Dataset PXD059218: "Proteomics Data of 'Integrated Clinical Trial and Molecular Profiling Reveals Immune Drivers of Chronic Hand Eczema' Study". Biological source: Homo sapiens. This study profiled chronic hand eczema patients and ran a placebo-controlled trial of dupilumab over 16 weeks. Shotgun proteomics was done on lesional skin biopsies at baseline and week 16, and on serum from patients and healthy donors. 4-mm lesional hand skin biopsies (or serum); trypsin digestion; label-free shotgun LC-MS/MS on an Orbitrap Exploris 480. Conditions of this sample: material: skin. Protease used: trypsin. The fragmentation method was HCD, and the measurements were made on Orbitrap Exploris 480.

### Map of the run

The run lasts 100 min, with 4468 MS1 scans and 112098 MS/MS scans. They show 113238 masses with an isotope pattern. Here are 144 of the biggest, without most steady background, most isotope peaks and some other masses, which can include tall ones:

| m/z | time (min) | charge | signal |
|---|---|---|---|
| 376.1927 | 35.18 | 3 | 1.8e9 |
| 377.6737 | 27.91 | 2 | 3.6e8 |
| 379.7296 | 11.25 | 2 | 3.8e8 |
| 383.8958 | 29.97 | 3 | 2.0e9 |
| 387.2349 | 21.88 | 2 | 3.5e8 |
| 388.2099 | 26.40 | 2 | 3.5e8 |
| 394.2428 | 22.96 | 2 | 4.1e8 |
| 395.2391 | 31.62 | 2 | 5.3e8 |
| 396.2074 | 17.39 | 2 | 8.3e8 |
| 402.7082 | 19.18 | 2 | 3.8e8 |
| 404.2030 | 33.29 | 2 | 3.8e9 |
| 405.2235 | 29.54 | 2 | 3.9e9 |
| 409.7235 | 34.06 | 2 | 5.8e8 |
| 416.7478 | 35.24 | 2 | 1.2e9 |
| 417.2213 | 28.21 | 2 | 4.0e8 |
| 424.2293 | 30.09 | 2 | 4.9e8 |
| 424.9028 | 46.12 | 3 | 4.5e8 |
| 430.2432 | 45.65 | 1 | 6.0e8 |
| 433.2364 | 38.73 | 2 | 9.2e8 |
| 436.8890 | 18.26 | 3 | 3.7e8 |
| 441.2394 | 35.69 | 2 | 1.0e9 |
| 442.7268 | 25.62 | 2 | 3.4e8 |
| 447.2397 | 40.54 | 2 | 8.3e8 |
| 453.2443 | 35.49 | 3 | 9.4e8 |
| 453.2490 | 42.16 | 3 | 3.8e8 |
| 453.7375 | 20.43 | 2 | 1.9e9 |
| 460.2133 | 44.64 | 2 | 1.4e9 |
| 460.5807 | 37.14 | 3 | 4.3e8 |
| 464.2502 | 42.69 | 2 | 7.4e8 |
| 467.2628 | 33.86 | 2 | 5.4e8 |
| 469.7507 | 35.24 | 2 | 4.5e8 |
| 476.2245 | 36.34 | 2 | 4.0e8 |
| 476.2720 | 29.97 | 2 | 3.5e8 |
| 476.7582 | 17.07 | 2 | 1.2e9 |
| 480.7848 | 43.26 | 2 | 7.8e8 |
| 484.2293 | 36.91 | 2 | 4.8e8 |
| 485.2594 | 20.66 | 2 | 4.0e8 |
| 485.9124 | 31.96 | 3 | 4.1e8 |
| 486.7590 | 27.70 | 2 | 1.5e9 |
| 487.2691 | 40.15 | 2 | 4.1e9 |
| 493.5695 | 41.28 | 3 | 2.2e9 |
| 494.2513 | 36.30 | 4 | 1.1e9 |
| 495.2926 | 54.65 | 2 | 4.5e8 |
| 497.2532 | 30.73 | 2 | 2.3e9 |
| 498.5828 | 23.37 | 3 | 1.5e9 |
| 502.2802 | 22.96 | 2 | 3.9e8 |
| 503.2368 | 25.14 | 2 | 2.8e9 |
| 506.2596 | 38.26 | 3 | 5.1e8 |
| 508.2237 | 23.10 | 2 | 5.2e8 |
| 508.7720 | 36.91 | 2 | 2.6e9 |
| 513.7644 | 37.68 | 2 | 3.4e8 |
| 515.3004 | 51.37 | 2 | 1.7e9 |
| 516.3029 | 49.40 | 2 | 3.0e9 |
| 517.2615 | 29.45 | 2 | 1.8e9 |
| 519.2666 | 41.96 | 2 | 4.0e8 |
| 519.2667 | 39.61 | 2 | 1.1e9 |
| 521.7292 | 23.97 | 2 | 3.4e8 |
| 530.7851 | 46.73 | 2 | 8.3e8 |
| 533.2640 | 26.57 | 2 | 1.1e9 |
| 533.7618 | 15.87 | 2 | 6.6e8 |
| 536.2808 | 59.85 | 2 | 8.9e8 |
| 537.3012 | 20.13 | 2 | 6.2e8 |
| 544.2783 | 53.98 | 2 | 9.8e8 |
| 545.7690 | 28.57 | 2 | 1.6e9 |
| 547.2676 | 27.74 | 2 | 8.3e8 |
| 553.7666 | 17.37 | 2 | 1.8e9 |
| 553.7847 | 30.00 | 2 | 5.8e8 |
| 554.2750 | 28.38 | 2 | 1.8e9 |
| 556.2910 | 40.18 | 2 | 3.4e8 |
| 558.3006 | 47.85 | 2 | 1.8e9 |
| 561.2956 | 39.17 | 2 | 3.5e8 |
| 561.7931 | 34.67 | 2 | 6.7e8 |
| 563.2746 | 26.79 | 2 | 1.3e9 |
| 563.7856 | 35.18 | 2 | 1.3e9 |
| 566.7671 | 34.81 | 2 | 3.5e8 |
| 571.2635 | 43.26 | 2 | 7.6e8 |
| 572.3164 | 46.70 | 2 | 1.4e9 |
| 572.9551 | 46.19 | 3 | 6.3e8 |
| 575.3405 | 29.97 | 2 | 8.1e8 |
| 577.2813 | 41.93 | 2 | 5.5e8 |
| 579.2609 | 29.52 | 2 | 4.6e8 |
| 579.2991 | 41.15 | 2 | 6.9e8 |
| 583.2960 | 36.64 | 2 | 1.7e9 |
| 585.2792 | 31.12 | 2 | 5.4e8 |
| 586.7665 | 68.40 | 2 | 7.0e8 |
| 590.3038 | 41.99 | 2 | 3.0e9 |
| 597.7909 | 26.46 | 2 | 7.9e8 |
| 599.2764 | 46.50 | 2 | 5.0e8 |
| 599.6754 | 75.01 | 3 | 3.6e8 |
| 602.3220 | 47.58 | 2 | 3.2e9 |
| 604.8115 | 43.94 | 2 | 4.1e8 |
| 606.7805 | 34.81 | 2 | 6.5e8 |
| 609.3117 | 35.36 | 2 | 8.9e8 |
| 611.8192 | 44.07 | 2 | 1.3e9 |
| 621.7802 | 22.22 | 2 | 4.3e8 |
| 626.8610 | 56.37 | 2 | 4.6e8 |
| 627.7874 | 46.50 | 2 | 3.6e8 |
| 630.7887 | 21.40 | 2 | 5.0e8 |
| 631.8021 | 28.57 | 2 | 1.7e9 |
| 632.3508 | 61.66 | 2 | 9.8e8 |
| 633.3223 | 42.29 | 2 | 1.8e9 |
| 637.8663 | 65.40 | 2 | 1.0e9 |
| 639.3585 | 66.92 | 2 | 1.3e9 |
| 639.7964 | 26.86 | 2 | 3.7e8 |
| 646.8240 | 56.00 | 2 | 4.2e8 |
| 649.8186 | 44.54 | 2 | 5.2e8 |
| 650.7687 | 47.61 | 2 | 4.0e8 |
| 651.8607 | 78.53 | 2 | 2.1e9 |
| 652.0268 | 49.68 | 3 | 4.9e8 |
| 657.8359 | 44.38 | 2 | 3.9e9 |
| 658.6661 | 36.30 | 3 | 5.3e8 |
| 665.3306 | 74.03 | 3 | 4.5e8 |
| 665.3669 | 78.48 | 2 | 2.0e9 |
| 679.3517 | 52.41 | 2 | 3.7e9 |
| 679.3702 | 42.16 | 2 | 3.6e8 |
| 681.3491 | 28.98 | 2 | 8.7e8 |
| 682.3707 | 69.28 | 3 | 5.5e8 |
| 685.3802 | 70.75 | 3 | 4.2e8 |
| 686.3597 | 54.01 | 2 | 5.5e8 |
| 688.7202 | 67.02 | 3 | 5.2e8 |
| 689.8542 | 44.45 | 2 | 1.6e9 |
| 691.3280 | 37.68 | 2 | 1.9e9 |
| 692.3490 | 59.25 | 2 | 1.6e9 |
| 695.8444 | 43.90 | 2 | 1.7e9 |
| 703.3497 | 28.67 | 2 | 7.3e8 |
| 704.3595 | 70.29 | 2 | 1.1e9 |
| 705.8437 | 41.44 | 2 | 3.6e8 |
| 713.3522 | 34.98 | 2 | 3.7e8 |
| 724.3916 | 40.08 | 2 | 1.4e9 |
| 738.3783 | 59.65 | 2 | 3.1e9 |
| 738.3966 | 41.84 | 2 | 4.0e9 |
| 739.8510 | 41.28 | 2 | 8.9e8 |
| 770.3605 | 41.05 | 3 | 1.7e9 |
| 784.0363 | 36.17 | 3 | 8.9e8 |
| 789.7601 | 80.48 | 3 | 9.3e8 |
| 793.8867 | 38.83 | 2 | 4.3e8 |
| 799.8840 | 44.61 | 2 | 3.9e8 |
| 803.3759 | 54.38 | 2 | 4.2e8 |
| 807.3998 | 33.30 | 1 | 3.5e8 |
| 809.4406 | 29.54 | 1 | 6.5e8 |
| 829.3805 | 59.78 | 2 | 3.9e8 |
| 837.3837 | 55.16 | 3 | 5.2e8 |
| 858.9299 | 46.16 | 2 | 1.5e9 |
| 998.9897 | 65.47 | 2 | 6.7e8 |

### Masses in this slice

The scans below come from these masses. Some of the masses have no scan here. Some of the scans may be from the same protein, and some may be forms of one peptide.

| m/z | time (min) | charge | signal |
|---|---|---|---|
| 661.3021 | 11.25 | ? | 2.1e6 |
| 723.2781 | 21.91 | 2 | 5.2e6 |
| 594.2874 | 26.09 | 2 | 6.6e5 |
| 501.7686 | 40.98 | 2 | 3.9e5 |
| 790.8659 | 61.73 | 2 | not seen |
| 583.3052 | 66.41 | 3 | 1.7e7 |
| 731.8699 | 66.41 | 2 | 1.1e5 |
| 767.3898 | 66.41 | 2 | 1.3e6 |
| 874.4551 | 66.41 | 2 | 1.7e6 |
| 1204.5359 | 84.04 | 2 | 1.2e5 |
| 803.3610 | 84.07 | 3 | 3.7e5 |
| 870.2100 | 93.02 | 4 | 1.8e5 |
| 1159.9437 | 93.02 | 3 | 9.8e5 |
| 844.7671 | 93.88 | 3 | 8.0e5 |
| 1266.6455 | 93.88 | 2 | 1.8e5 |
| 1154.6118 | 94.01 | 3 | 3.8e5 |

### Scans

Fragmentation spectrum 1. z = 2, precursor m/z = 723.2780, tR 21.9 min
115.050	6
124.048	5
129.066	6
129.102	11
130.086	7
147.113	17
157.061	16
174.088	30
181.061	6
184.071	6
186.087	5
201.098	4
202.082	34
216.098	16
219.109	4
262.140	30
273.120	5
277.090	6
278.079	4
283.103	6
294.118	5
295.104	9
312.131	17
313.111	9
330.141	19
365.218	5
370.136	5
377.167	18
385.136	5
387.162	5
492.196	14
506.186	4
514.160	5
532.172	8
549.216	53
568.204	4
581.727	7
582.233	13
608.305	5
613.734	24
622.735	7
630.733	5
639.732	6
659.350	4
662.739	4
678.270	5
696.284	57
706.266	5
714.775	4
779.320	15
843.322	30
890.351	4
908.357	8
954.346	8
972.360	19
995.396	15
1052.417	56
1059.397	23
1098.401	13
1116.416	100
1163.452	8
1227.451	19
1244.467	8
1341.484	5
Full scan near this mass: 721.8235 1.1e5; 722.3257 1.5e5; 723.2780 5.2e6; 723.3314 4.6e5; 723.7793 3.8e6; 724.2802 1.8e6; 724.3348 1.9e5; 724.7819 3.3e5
Likeliest peptide: NSQGSEM(ox)FGDDDK
Estimated probability: 0.99
Not ruled out: none close
What each peak is:
115.050	6 [unknown]
124.048	5 [unknown]
129.066	6 [unknown]
129.102	11 [y(1)-H2O]
130.086	7 [y(1)-NH3]
147.113	17 [y(1)]
157.061	16 [unknown]
174.088	30 [a(2)]
181.061	6 [unknown]
184.071	6 [b(2)-H2O]
186.087	5 [int(QG)]
201.098	4 [unknown]
202.082	34 [b(2)]
216.098	16 [int(SQ)]
219.109	4 [unknown]
262.140	30 [y(2)]
273.120	5 [int(SQG)]
277.090	6 [unknown]
278.079	4 [unknown]
283.103	6 [unknown]
294.118	5 [unknown]
295.104	9 [unknown]
312.131	17 [b(3)-H2O]
313.111	9 [b(3)-NH3]
330.141	19 [b(3)]
365.218	5 [unknown]
370.136	5 [b(4)-NH3]
377.167	18 [y(3)]
385.136	5 [unknown]
387.162	5 [b(4)]
492.196	14 [y(4)]
506.186	4 [unknown]
514.160	5 [unknown]
532.172	8 [unknown]
549.216	53 [y(5)]
568.204	4 [unknown]
581.727	7 [unknown]
582.233	13 [unknown]
608.305	5 [unknown]
613.734	24 [y(11)-H2O++]
622.735	7 [y(11)++]
630.733	5 [unknown]
639.732	6 [unknown]
659.350	4 [unknown]
662.739	4 [unknown]
678.270	5 [y(6)-H2O]
696.284	57 [y(6)]
706.266	5 [unknown]
714.775	4 [unknown]
779.320	15 [y(7)-CH4SO]
843.322	30 [y(7)]
890.351	4 [unknown]
908.357	8 [y(8)-CH4SO]
954.346	8 [unknown]
972.360	19 [y(8)]
995.396	15 [y(9)-CH4SO]
1052.417	56 [y(10)-CH4SO]
1059.397	23 [y(9)]
1098.401	13 [y(10)-H2O]
1116.416	100 [y(10)]
1163.452	8 [unknown]
1227.451	19 [y(11)-NH3]
1244.467	8 [y(11)]
1341.484	5 [unknown]

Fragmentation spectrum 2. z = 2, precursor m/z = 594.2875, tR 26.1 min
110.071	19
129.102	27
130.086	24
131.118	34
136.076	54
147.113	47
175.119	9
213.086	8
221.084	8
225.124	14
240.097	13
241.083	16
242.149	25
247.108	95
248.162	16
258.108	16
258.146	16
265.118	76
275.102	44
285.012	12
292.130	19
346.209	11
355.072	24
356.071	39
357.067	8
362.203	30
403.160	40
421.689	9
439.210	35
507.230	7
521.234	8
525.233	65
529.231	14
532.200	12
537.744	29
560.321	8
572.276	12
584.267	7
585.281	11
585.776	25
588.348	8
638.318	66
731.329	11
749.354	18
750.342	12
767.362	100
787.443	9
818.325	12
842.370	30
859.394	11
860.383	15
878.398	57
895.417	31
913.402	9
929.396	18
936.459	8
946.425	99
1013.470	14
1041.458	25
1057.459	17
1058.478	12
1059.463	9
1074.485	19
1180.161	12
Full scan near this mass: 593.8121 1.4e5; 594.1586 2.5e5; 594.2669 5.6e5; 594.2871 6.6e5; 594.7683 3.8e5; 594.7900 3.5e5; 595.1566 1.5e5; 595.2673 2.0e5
Likeliest peptide: IQSQFTDAQK + a sodium ion in place of a proton (+21.982 Da) (site open)
Estimated probability: 0.90
Not ruled out: none close
What each peak is:
110.071	19 [unknown]
129.102	27 [y(1)-H2O]
130.086	24 [y(1)-NH3]
131.118	34 [unknown]
136.076	54 [unknown]
147.113	47 [y(1)]
175.119	9 [unknown]
213.086	8 [unknown]
221.084	8 [unknown]
225.124	14 [b(2)-NH3]
240.097	13 [unknown]
241.083	16 [unknown]
242.149	25 [b(2)]
247.108	95 [unknown]
248.162	16 [unknown]
258.108	16 [unknown]
258.146	16 [y(2)-NH3]
265.118	76 [unknown]
275.102	44 [unknown]
285.012	12 [unknown]
292.130	19 [unknown]
346.209	11 [y(3)]
355.072	24 [unknown]
356.071	39 [unknown]
357.067	8 [unknown]
362.203	30 [unknown]
403.160	40 [unknown]
421.689	9 [y(7)-NH3++]
439.210	35 [unknown]
507.230	7 [unknown]
521.234	8 [unknown]
525.233	65 [unknown]
529.231	14 [y(9)-NH3++]
532.200	12 [unknown]
537.744	29 [y(9)++]
560.321	8 [unknown]
572.276	12 [unknown]
584.267	7 [y(5)]
585.281	11 [parent-H2O++]
585.776	25 [parent-NH3++]
588.348	8 [unknown]
638.318	66 [unknown]
731.329	11 [y(6)]
749.354	18 [unknown]
750.342	12 [unknown]
767.362	100 [unknown]
787.443	9 [unknown]
818.325	12 [unknown]
842.370	30 [b(7)]
859.394	11 [y(7)]
860.383	15 [unknown]
878.398	57 [unknown]
895.417	31 [unknown]
913.402	9 [b(8)]
929.396	18 [y(8)-NH3]
936.459	8 [unknown]
946.425	99 [y(8)]
1013.470	14 [a(9)]
1041.458	25 [b(9)]
1057.459	17 [y(9)-NH3]
1058.478	12 [unknown]
1059.463	9 [unknown]
1074.485	19 [y(9)]
1180.161	12 [unknown]

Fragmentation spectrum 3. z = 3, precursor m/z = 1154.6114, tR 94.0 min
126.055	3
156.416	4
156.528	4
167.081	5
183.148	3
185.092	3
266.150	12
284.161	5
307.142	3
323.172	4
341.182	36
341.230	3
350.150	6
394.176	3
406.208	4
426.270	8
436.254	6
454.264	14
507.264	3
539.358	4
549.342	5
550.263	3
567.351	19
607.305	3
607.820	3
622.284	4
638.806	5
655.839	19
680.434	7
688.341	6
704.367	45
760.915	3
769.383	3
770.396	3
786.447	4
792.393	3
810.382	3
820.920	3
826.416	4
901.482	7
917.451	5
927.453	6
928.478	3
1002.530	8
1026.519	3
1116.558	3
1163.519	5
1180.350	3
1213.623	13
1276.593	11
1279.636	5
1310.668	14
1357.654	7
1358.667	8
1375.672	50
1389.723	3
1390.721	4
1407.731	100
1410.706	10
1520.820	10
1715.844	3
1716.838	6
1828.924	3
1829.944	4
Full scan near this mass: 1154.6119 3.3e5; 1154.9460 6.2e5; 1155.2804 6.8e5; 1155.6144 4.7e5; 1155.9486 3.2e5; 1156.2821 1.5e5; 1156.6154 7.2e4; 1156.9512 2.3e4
Likeliest peptide: WYVTGPGGVDMLVPSVGLIIPPPNPLAVDLSC(cam)K
Estimated probability: 0.99
Not ruled out: none close
What each peak is:
126.055	3 [unknown]
156.416	4 [unknown]
156.528	4 [unknown]
167.081	5 [int(PS-H2O)]
183.148	3 [unknown]
185.092	3 [int(PS)]
266.150	12 [int(VPS-H2O)]
284.161	5 [int(VPS)]
307.142	3 [y(2)]
323.172	4 [unknown]
341.182	36 [int(PSVG)]
341.230	3 [unknown]
350.150	6 [b(2)]
394.176	3 [y(3)]
406.208	4 [int(PPPN)]
426.270	8 [unknown]
436.254	6 [unknown]
454.264	14 [int(PSVGL)]
507.264	3 [y(4)]
539.358	4 [unknown]
549.342	5 [unknown]
550.263	3 [b(4)]
567.351	19 [int(PSVGLI)]
607.305	3 [y(11)++]
607.820	3 [unknown]
622.284	4 [y(5)]
638.806	5 [unknown]
655.839	19 [y(12)++]
680.434	7 [unknown]
688.341	6 [unknown]
704.367	45 [y(13)++]
760.915	3 [y(14)++]
769.383	3 [unknown]
770.396	3 [unknown]
786.447	4 [unknown]
792.393	3 [y(7)]
810.382	3 [unknown]
820.920	3 [unknown]
826.416	4 [unknown]
901.482	7 [unknown]
917.451	5 [b(9)]
927.453	6 [unknown]
928.478	3 [unknown]
1002.530	8 [y(9)]
1026.519	3 [unknown]
1116.558	3 [y(10)]
1163.519	5 [b(11)]
1180.350	3 [unknown]
1213.623	13 [y(11)]
1276.593	11 [b(12)]
1279.636	5 [unknown]
1310.668	14 [y(12)]
1357.654	7 [b(13)-H2O]
1358.667	8 [b(13)-H2O isotope]
1375.672	50 [b(13)]
1389.723	3 [y(13)-H2O]
1390.721	4 [y(13)-NH3]
1407.731	100 [y(13)]
1410.706	10 [unknown]
1520.820	10 [y(14)]
1715.844	3 [b(17)]
1716.838	6 [b(17) isotope]
1828.924	3 [b(18)]
1829.944	4 [unknown]

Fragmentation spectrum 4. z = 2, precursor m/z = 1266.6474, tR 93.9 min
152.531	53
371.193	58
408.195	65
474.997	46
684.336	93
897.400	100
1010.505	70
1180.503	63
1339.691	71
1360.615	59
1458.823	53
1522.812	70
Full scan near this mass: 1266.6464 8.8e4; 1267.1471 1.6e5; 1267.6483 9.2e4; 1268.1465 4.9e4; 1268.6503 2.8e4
Likeliest peptide: IEQYYEAILALWNQLYINM(ox)K
Estimated probability: 0.90
Not ruled out: none close
What each peak is:
152.531	53 [unknown]
371.193	58 [b(3)]
408.195	65 [y(3)]
474.997	46 [unknown]
684.336	93 [y(5)]
897.400	100 [b(7)]
1010.505	70 [unknown]
1180.503	63 [unknown]
1339.691	71 [unknown]
1360.615	59 [unknown]
1458.823	53 [unknown]
1522.812	70 [y(12)]

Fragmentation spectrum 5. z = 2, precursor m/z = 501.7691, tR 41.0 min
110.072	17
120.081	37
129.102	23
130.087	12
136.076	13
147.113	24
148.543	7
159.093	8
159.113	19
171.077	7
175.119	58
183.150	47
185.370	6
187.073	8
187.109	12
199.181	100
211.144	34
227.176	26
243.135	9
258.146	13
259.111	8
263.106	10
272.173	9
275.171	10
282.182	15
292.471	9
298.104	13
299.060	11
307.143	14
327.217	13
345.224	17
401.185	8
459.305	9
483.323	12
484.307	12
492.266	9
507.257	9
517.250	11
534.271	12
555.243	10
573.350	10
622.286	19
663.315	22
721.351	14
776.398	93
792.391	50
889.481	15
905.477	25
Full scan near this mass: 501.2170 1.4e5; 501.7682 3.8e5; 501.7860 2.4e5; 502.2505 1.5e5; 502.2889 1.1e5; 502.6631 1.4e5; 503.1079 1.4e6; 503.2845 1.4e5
Relative to scan 3, the neutral mass is about 2459.29 Da lighter. Recurring here: scan 3's y(2), y(4), y(5) and y(7).
Likeliest peptide: PLAVDLSC(cam)K
Estimated probability: 0.99
Not ruled out: none close
What each peak is:
110.072	17 [unknown]
120.081	37 [unknown]
129.102	23 [y(1)-H2O]
130.087	12 [y(1)-NH3]
136.076	13 [unknown]
147.113	24 [y(1)]
148.543	7 [unknown]
159.093	8 [unknown]
159.113	19 [unknown]
171.077	7 [unknown]
175.119	58 [unknown]
183.150	47 [a(2)]
185.370	6 [unknown]
187.073	8 [unknown]
187.109	12 [unknown]
199.181	100 [unknown]
211.144	34 [b(2)]
227.176	26 [unknown]
243.135	9 [unknown]
258.146	13 [unknown]
259.111	8 [unknown]
263.106	10 [unknown]
272.173	9 [unknown]
275.171	10 [unknown]
282.182	15 [b(3)]
292.471	9 [unknown]
298.104	13 [unknown]
299.060	11 [unknown]
307.143	14 [y(2)]
327.217	13 [unknown]
345.224	17 [unknown]
401.185	8 [unknown]
459.305	9 [unknown]
483.323	12 [unknown]
484.307	12 [unknown]
492.266	9 [unknown]
507.257	9 [y(4)]
517.250	11 [unknown]
534.271	12 [unknown]
555.243	10 [unknown]
573.350	10 [unknown]
622.286	19 [y(5)]
663.315	22 [unknown]
721.351	14 [y(6)]
776.398	93 [unknown]
792.391	50 [y(7)]
889.481	15 [unknown]
905.477	25 [y(8)]

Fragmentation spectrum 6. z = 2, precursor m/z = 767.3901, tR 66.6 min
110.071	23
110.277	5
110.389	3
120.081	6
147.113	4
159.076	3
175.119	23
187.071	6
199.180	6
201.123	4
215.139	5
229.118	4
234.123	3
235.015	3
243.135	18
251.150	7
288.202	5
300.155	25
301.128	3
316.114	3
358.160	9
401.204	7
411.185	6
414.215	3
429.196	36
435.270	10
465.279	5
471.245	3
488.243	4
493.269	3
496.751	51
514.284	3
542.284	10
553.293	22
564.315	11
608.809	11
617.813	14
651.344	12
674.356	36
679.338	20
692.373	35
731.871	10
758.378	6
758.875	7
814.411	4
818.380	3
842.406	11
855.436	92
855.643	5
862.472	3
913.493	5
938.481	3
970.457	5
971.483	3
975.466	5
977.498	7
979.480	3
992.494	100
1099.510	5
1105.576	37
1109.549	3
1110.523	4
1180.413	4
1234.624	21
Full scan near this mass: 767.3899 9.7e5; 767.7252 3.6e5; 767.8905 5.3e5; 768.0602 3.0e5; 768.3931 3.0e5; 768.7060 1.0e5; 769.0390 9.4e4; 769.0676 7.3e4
Likeliest peptide: ADLELHYQEFIR
Estimated probability: 0.99
Not ruled out: none close
What each peak is:
110.071	23 [imm(H)]
110.277	5 [unknown]
110.389	3 [unknown]
120.081	6 [imm(F)]
147.113	4 [unknown]
159.076	3 [a(2)]
175.119	23 [y(1)]
187.071	6 [b(2)]
199.180	6 [unknown]
201.123	4 [int(DL-CO)]
215.139	5 [int(LE-CO)]
229.118	4 [int(DL)]
234.123	3 [unknown]
235.015	3 [unknown]
243.135	18 [int(LE)]
251.150	7 [int(LH)]
288.202	5 [y(2)]
300.155	25 [b(3)]
301.128	3 [int(HY)]
316.114	3 [unknown]
358.160	9 [int(DLE)]
401.204	7 [a(4)]
411.185	6 [b(4)-H2O]
414.215	3 [int(LHY)]
429.196	36 [b(4)]
435.270	10 [y(3)]
465.279	5 [unknown]
471.245	3 [int(DLEL)]
488.243	4 [y(7)-NH3++]
493.269	3 [unknown]
496.751	51 [y(7)++]
514.284	3 [a(5)]
542.284	10 [b(5)]
553.293	22 [y(8)++]
564.315	11 [y(4)]
608.809	11 [y(9)-H2O++]
617.813	14 [y(9)++]
651.344	12 [a(6)]
674.356	36 [y(10)++]
679.338	20 [b(6)]
692.373	35 [y(5)]
731.871	10 [y(11)++]
758.378	6 [parent-H2O++]
758.875	7 [parent-NH3++]
814.411	4 [a(7)]
818.380	3 [unknown]
842.406	11 [b(7)]
855.436	92 [y(6)]
855.643	5 [unknown]
862.472	3 [unknown]
913.493	5 [unknown]
938.481	3 [unknown]
970.457	5 [b(8)]
971.483	3 [unknown]
975.466	5 [y(7)-NH3]
977.498	7 [unknown]
979.480	3 [unknown]
992.494	100 [y(7)]
1099.510	5 [b(9)]
1105.576	37 [y(8)]
1109.549	3 [unknown]
1110.523	4 [unknown]
1180.413	4 [unknown]
1234.624	21 [y(9)]

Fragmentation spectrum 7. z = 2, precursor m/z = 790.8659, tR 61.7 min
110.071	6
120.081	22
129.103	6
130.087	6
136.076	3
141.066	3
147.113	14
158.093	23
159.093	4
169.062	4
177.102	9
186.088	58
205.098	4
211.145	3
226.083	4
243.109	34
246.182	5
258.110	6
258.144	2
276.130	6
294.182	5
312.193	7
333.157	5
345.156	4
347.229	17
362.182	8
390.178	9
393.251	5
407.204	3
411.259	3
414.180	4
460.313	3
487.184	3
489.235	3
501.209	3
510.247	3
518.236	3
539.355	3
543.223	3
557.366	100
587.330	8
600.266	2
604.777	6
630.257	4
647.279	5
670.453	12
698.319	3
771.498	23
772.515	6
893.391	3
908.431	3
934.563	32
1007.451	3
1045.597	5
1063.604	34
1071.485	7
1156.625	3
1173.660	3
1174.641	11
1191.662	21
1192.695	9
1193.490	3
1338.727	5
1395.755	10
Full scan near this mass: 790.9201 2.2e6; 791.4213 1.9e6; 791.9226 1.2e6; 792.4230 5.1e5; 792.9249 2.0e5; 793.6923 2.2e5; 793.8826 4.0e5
Likeliest peptide: VSWHYC(cam)MIDIEK
Estimated probability: 0.75
Not ruled out: none close
What each peak is:
110.071	6 [imm(H)]
120.081	22 [unknown]
129.103	6 [y(1)-H2O]
130.087	6 [y(1)-NH3]
136.076	3 [imm(Y)]
141.066	3 [unknown]
147.113	14 [y(1)]
158.093	23 [unknown]
159.093	4 [imm(W)]
169.062	4 [unknown]
177.102	9 [unknown]
186.088	58 [unknown]
205.098	4 [unknown]
211.145	3 [unknown]
226.083	4 [unknown]
243.109	34 [unknown]
246.182	5 [unknown]
258.110	6 [unknown]
258.144	2 [y(2)-H2O]
276.130	6 [unknown]
294.182	5 [unknown]
312.193	7 [unknown]
333.157	5 [unknown]
345.156	4 [unknown]
347.229	17 [unknown]
362.182	8 [unknown]
390.178	9 [unknown]
393.251	5 [unknown]
407.204	3 [unknown]
411.259	3 [unknown]
414.180	4 [unknown]
460.313	3 [unknown]
487.184	3 [unknown]
489.235	3 [unknown]
501.209	3 [unknown]
510.247	3 [b(4)]
518.236	3 [unknown]
539.355	3 [unknown]
543.223	3 [unknown]
557.366	100 [unknown]
587.330	8 [unknown]
600.266	2 [unknown]
604.777	6 [y(9)++]
630.257	4 [unknown]
647.279	5 [unknown]
670.453	12 [unknown]
698.319	3 [unknown]
771.498	23 [unknown]
772.515	6 [unknown]
893.391	3 [unknown]
908.431	3 [y(7)]
934.563	32 [unknown]
1007.451	3 [unknown]
1045.597	5 [unknown]
1063.604	34 [unknown]
1071.485	7 [y(8)]
1156.625	3 [unknown]
1173.660	3 [unknown]
1174.641	11 [unknown]
1191.662	21 [unknown]
1192.695	9 [unknown]
1193.490	3 [unknown]
1338.727	5 [unknown]
1395.755	10 [unknown]

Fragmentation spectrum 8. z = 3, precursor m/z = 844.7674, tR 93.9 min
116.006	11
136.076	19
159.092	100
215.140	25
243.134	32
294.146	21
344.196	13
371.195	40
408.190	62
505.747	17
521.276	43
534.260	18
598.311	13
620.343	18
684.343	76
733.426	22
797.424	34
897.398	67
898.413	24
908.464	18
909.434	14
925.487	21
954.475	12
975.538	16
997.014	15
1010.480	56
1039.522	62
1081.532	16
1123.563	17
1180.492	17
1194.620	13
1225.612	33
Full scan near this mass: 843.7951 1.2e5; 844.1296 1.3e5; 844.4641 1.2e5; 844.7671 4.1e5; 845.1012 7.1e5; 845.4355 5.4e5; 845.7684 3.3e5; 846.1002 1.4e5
The same neutral mass as scan 4, in a different charge state and at about the same time. The peaks in common include scan 4's b(3), b(7), y(3) and y(5).
Likeliest peptide: IEQYYEAILALWNQLYINM(ox)K
Estimated probability: 0.99
Not ruled out: none close
What each peak is:
116.006	11 [unknown]
136.076	19 [imm(Y)]
159.092	100 [imm(W)]
215.140	25 [a(2)]
243.134	32 [b(2)]
294.146	21 [y(2)]
344.196	13 [y(3)-CH4SO]
371.195	40 [b(3)]
408.190	62 [y(3)]
505.747	17 [unknown]
521.276	43 [y(4)]
534.260	18 [b(4)]
598.311	13 [unknown]
620.343	18 [y(5)-CH4SO]
684.343	76 [y(5)]
733.426	22 [y(6)-CH4SO]
797.424	34 [y(6)]
897.398	67 [b(7)]
898.413	24 [unknown]
908.464	18 [y(7)-NH3]
909.434	14 [unknown]
925.487	21 [y(7)]
954.475	12 [unknown]
975.538	16 [unknown]
997.014	15 [unknown]
1010.480	56 [b(8)]
1039.522	62 [y(8)]
1081.532	16 [y(17)++]
1123.563	17 [b(9)]
1180.492	17 [unknown]
1194.620	13 [b(10)]
1225.612	33 [y(9)]

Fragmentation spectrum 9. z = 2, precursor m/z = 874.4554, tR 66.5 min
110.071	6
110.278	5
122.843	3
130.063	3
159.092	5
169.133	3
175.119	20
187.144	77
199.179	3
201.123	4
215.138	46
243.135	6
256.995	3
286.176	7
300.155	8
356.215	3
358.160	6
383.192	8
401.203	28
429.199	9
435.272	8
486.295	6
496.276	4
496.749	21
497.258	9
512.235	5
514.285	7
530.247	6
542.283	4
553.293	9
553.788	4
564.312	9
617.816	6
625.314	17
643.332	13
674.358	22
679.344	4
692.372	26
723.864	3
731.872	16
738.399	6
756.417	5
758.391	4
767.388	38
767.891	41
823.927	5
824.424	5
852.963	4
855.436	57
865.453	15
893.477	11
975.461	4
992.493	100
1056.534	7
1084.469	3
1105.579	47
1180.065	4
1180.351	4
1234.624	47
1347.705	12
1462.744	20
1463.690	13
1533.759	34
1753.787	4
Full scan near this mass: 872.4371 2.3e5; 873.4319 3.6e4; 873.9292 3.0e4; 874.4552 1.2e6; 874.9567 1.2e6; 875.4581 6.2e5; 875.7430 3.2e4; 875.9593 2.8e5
Against scan 6, the neutral mass is about 214.13 Da heavier. The two peak together, so the shorter may have broken off the longer in the ion source. Recurring here: scan 6's y(7), y(7)++, y(8), y(8)++, y(9), y(9)++, y(10)++ and y(11)++. Shifted by that mass: scan 6's b(2) to 401.203 (b(4) here), b(3) to 514.285 (b(5) here), b(4) to 643.332 (b(6) here), b(5) to 756.417 (b(7) here), b(6) to 893.477 (b(8) here).
Likeliest peptide: TIADLELHYQEFIR
Estimated probability: 0.99
Not ruled out: none close
What each peak is:
110.071	6 [imm(H)]
110.278	5 [unknown]
122.843	3 [unknown]
130.063	3 [unknown]
159.092	5 [unknown]
169.133	3 [unknown]
175.119	20 [y(1)]
187.144	77 [a(2)]
199.179	3 [unknown]
201.123	4 [unknown]
215.138	46 [b(2)]
243.135	6 [int(LE)]
256.995	3 [unknown]
286.176	7 [b(3)]
300.155	8 [int(IAD)]
356.215	3 [unknown]
358.160	6 [int(DLE)]
383.192	8 [b(4)-H2O]
401.203	28 [b(4)]
429.199	9 [int(ADLE)]
435.272	8 [y(3)]
486.295	6 [a(5)]
496.276	4 [b(5)-H2O]
496.749	21 [y(7)++]
497.258	9 [unknown]
512.235	5 [unknown]
514.285	7 [b(5)]
530.247	6 [unknown]
542.283	4 [unknown]
553.293	9 [y(8)++]
553.788	4 [unknown]
564.312	9 [y(4)]
617.816	6 [y(9)++]
625.314	17 [b(6)-H2O]
643.332	13 [b(6)]
674.358	22 [y(10)++]
679.344	4 [unknown]
692.372	26 [y(5)]
723.864	3 [unknown]
731.872	16 [y(11)++]
738.399	6 [b(7)-H2O]
756.417	5 [b(7)]
758.391	4 [y(12)-H2O++]
767.388	38 [y(12)++]
767.891	41 [y(12)++ isotope]
823.927	5 [y(13)++]
824.424	5 [y(13)++ isotope]
852.963	4 [unknown]
855.436	57 [y(6)]
865.453	15 [parent-H2O++]
893.477	11 [b(8)]
975.461	4 [y(7)-NH3]
992.493	100 [y(7)]
1056.534	7 [b(9)]
1084.469	3 [unknown]
1105.579	47 [y(8)]
1180.065	4 [unknown]
1180.351	4 [unknown]
1234.624	47 [y(9)]
1347.705	12 [y(10)]
1462.744	20 [y(11)]
1463.690	13 [unknown]
1533.759	34 [y(12)]
1753.787	4 [unknown]

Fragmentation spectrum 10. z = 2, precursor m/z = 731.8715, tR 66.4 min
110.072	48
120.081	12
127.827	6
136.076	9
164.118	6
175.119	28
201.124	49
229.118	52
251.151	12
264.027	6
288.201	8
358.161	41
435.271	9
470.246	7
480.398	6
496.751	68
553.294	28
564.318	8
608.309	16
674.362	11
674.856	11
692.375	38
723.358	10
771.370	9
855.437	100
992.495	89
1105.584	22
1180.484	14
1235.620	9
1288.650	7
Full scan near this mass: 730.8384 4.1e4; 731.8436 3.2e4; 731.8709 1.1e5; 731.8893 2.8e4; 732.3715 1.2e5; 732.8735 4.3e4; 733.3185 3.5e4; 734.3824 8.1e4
Compared with scan 6, the neutral mass is about 71.04 Da lighter. The two peak together, so the shorter may have broken off the longer in the ion source. The peaks in common include that scan's y(4), y(5), y(6), y(7), y(7)++, y(8), y(8)++ and y(10)++. Moved by the same mass: that scan's b(3) to 229.118 (b(2) here), b(4) to 358.161 (b(3) here), b(6) to 608.309 (b(5) here), b(7) to 771.370 (b(6) here).
Likeliest peptide: DLELHYQEFIR
Estimated probability: 0.99
Not ruled out: none close
What each peak is:
110.072	48 [imm(H)]
120.081	12 [imm(F)]
127.827	6 [unknown]
136.076	9 [imm(Y)]
164.118	6 [unknown]
175.119	28 [y(1)]
201.124	49 [a(2)]
229.118	52 [b(2)]
251.151	12 [int(LH)]
264.027	6 [unknown]
288.201	8 [y(2)]
358.161	41 [b(3)]
435.271	9 [y(3)]
470.246	7 [unknown]
480.398	6 [unknown]
496.751	68 [y(7)++]
553.294	28 [y(8)++]
564.318	8 [y(4)]
608.309	16 [b(5)]
674.362	11 [y(10)++]
674.856	11 [unknown]
692.375	38 [y(5)]
723.358	10 [parent-NH3++]
771.370	9 [b(6)]
855.437	100 [y(6)]
992.495	89 [y(7)]
1105.584	22 [y(8)]
1180.484	14 [unknown]
1235.620	9 [unknown]
1288.650	7 [unknown]

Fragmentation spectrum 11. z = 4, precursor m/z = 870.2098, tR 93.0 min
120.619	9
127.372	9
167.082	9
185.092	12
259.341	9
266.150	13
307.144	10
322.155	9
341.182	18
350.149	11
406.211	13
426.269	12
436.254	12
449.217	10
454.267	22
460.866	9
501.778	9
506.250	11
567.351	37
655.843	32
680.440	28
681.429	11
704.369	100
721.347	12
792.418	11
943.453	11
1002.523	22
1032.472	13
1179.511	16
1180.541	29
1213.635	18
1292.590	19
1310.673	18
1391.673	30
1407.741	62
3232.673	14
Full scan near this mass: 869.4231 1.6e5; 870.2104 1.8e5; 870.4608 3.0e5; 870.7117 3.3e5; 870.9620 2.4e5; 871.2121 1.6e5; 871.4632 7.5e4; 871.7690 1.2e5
Compared with scan 3, this peptide measures about 16.00 Da heavier. The peaks in common include that scan's b(2), y(2), y(9), y(11), y(12), y(12)++, y(13) and y(13)++. Moved by the same mass: that scan's b(11) to 1179.511, b(12) to 1292.590, b(13) to 1391.673.
Likeliest peptide: WYVTGPGGVDM(ox)LVPSVGLIIPPPNPLAVDLSC(cam)K
Estimated probability: 0.90
Not ruled out: none close
What each peak is:
120.619	9 [unknown]
127.372	9 [unknown]
167.082	9 [int(PS-H2O)]
185.092	12 [int(PS)]
259.341	9 [unknown]
266.150	13 [unknown]
307.144	10 [y(2)]
322.155	9 [a(2)]
341.182	18 [int(PSVG)]
350.149	11 [b(2)]
406.211	13 [int(PPPN)]
426.269	12 [unknown]
436.254	12 [unknown]
449.217	10 [b(3)]
454.267	22 [int(PSVGL)]
460.866	9 [unknown]
501.778	9 [unknown]
506.250	11 [unknown]
567.351	37 [int(PSVGLI)]
655.843	32 [y(12)++]
680.440	28 [unknown]
681.429	11 [unknown]
704.369	100 [y(13)++]
721.347	12 [y(6)]
792.418	11 [unknown]
943.453	11 [unknown]
1002.523	22 [y(9)]
1032.472	13 [b(10)]
1179.511	16 [b(11)]
1180.541	29 [unknown]
1213.635	18 [y(11)]
1292.590	19 [b(12)]
1310.673	18 [y(12)]
1391.673	30 [b(13)]
1407.741	62 [y(13)]
3232.673	14 [unknown]

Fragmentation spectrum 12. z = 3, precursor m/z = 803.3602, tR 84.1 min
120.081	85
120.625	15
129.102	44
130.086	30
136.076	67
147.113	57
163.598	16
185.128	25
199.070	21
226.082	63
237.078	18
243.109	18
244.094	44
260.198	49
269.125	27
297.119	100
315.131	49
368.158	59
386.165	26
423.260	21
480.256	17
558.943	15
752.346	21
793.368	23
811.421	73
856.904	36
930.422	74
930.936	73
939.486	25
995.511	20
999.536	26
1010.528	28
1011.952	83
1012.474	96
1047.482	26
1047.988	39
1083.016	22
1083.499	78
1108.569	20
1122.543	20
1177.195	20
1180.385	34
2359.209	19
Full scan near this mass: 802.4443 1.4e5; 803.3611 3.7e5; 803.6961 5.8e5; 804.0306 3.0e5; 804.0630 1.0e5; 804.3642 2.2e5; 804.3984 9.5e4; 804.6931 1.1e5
Likeliest peptide: ENAAYFQFFEEAQSTEAYLK + a sodium ion in place of a proton (+21.982 Da) (site open)
Estimated probability: 0.90
Not ruled out: none close
What each peak is:
120.081	85 [imm(F)]
120.625	15 [unknown]
129.102	44 [y(1)-H2O]
130.086	30 [y(1)-NH3]
136.076	67 [imm(Y)]
147.113	57 [y(1)]
163.598	16 [unknown]
185.128	25 [unknown]
199.070	21 [unknown]
226.082	63 [b(2)-H2O]
237.078	18 [unknown]
243.109	18 [unknown]
244.094	44 [b(2)]
260.198	49 [y(2)]
269.125	27 [unknown]
297.119	100 [b(3)-H2O]
315.131	49 [b(3)]
368.158	59 [b(4)-H2O]
386.165	26 [b(4)]
423.260	21 [y(3)]
480.256	17 [unknown]
558.943	15 [unknown]
752.346	21 [unknown]
793.368	23 [unknown]
811.421	73 [y(7)]
856.904	36 [y(14)++]
930.422	74 [y(15)++]
930.936	73 [unknown]
939.486	25 [y(8)]
995.511	20 [unknown]
999.536	26 [unknown]
1010.528	28 [y(9)]
1011.952	83 [y(16)++]
1012.474	96 [unknown]
1047.482	26 [y(17)++]
1047.988	39 [y(17)++ isotope]
1083.016	22 [y(18)++]
1083.499	78 [unknown]
1108.569	20 [unknown]
1122.543	20 [y(10)-NH3]
1177.195	20 [unknown]
1180.385	34 [unknown]
2359.209	19 [unknown]

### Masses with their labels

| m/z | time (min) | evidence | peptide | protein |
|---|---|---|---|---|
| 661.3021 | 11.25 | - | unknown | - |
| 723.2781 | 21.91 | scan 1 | NSQGSEM(ox)FGDDDK | DSP |
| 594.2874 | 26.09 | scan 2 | IQSQFTDAQK plus a sodium ion in place of a proton (+21.982 Da), site not determined | DSP |
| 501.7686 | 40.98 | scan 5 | PLAVDLSC(cam)K | DSP |
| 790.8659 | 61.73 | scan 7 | VSWHYC(cam)MIDIEK (uncertain) | DSP, if the peptide is right |
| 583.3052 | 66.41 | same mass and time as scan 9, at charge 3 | TIADLELHYQEFIR | DSP |
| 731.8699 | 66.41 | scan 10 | DLELHYQEFIR | DSP |
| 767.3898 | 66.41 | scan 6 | ADLELHYQEFIR | DSP |
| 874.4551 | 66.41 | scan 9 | TIADLELHYQEFIR | DSP |
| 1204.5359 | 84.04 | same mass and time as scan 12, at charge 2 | ENAAYFQFFEEAQSTEAYLK and a sodium ion in place of a proton (+21.982 Da), position not fixed by the fragments | DSP |
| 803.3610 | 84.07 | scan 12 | ENAAYFQFFEEAQSTEAYLK, carrying a sodium ion in place of a proton (+21.982 Da) at an undetermined site | DSP |
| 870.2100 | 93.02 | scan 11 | WYVTGPGGVDM(ox)LVPSVGLIIPPPNPLAVDLSC(cam)K | DSP |
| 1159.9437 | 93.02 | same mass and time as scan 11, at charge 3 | WYVTGPGGVDM(ox)LVPSVGLIIPPPNPLAVDLSC(cam)K | DSP |
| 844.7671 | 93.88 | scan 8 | IEQYYEAILALWNQLYINM(ox)K | DSP |
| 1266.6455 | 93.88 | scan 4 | IEQYYEAILALWNQLYINM(ox)K | DSP |
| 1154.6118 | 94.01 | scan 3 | WYVTGPGGVDMLVPSVGLIIPPPNPLAVDLSC(cam)K | DSP |

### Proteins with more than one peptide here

- Scans 1, 2, 3, 4, 5, 6, 8, 9, 10, 11 and 12: 9 peptides of Desmoplakin (DSP, P15924). These scans cover residues 374-393, 493-545, 579-605 and 608-617 of its 2871 residues. Scan 7 may belong here too.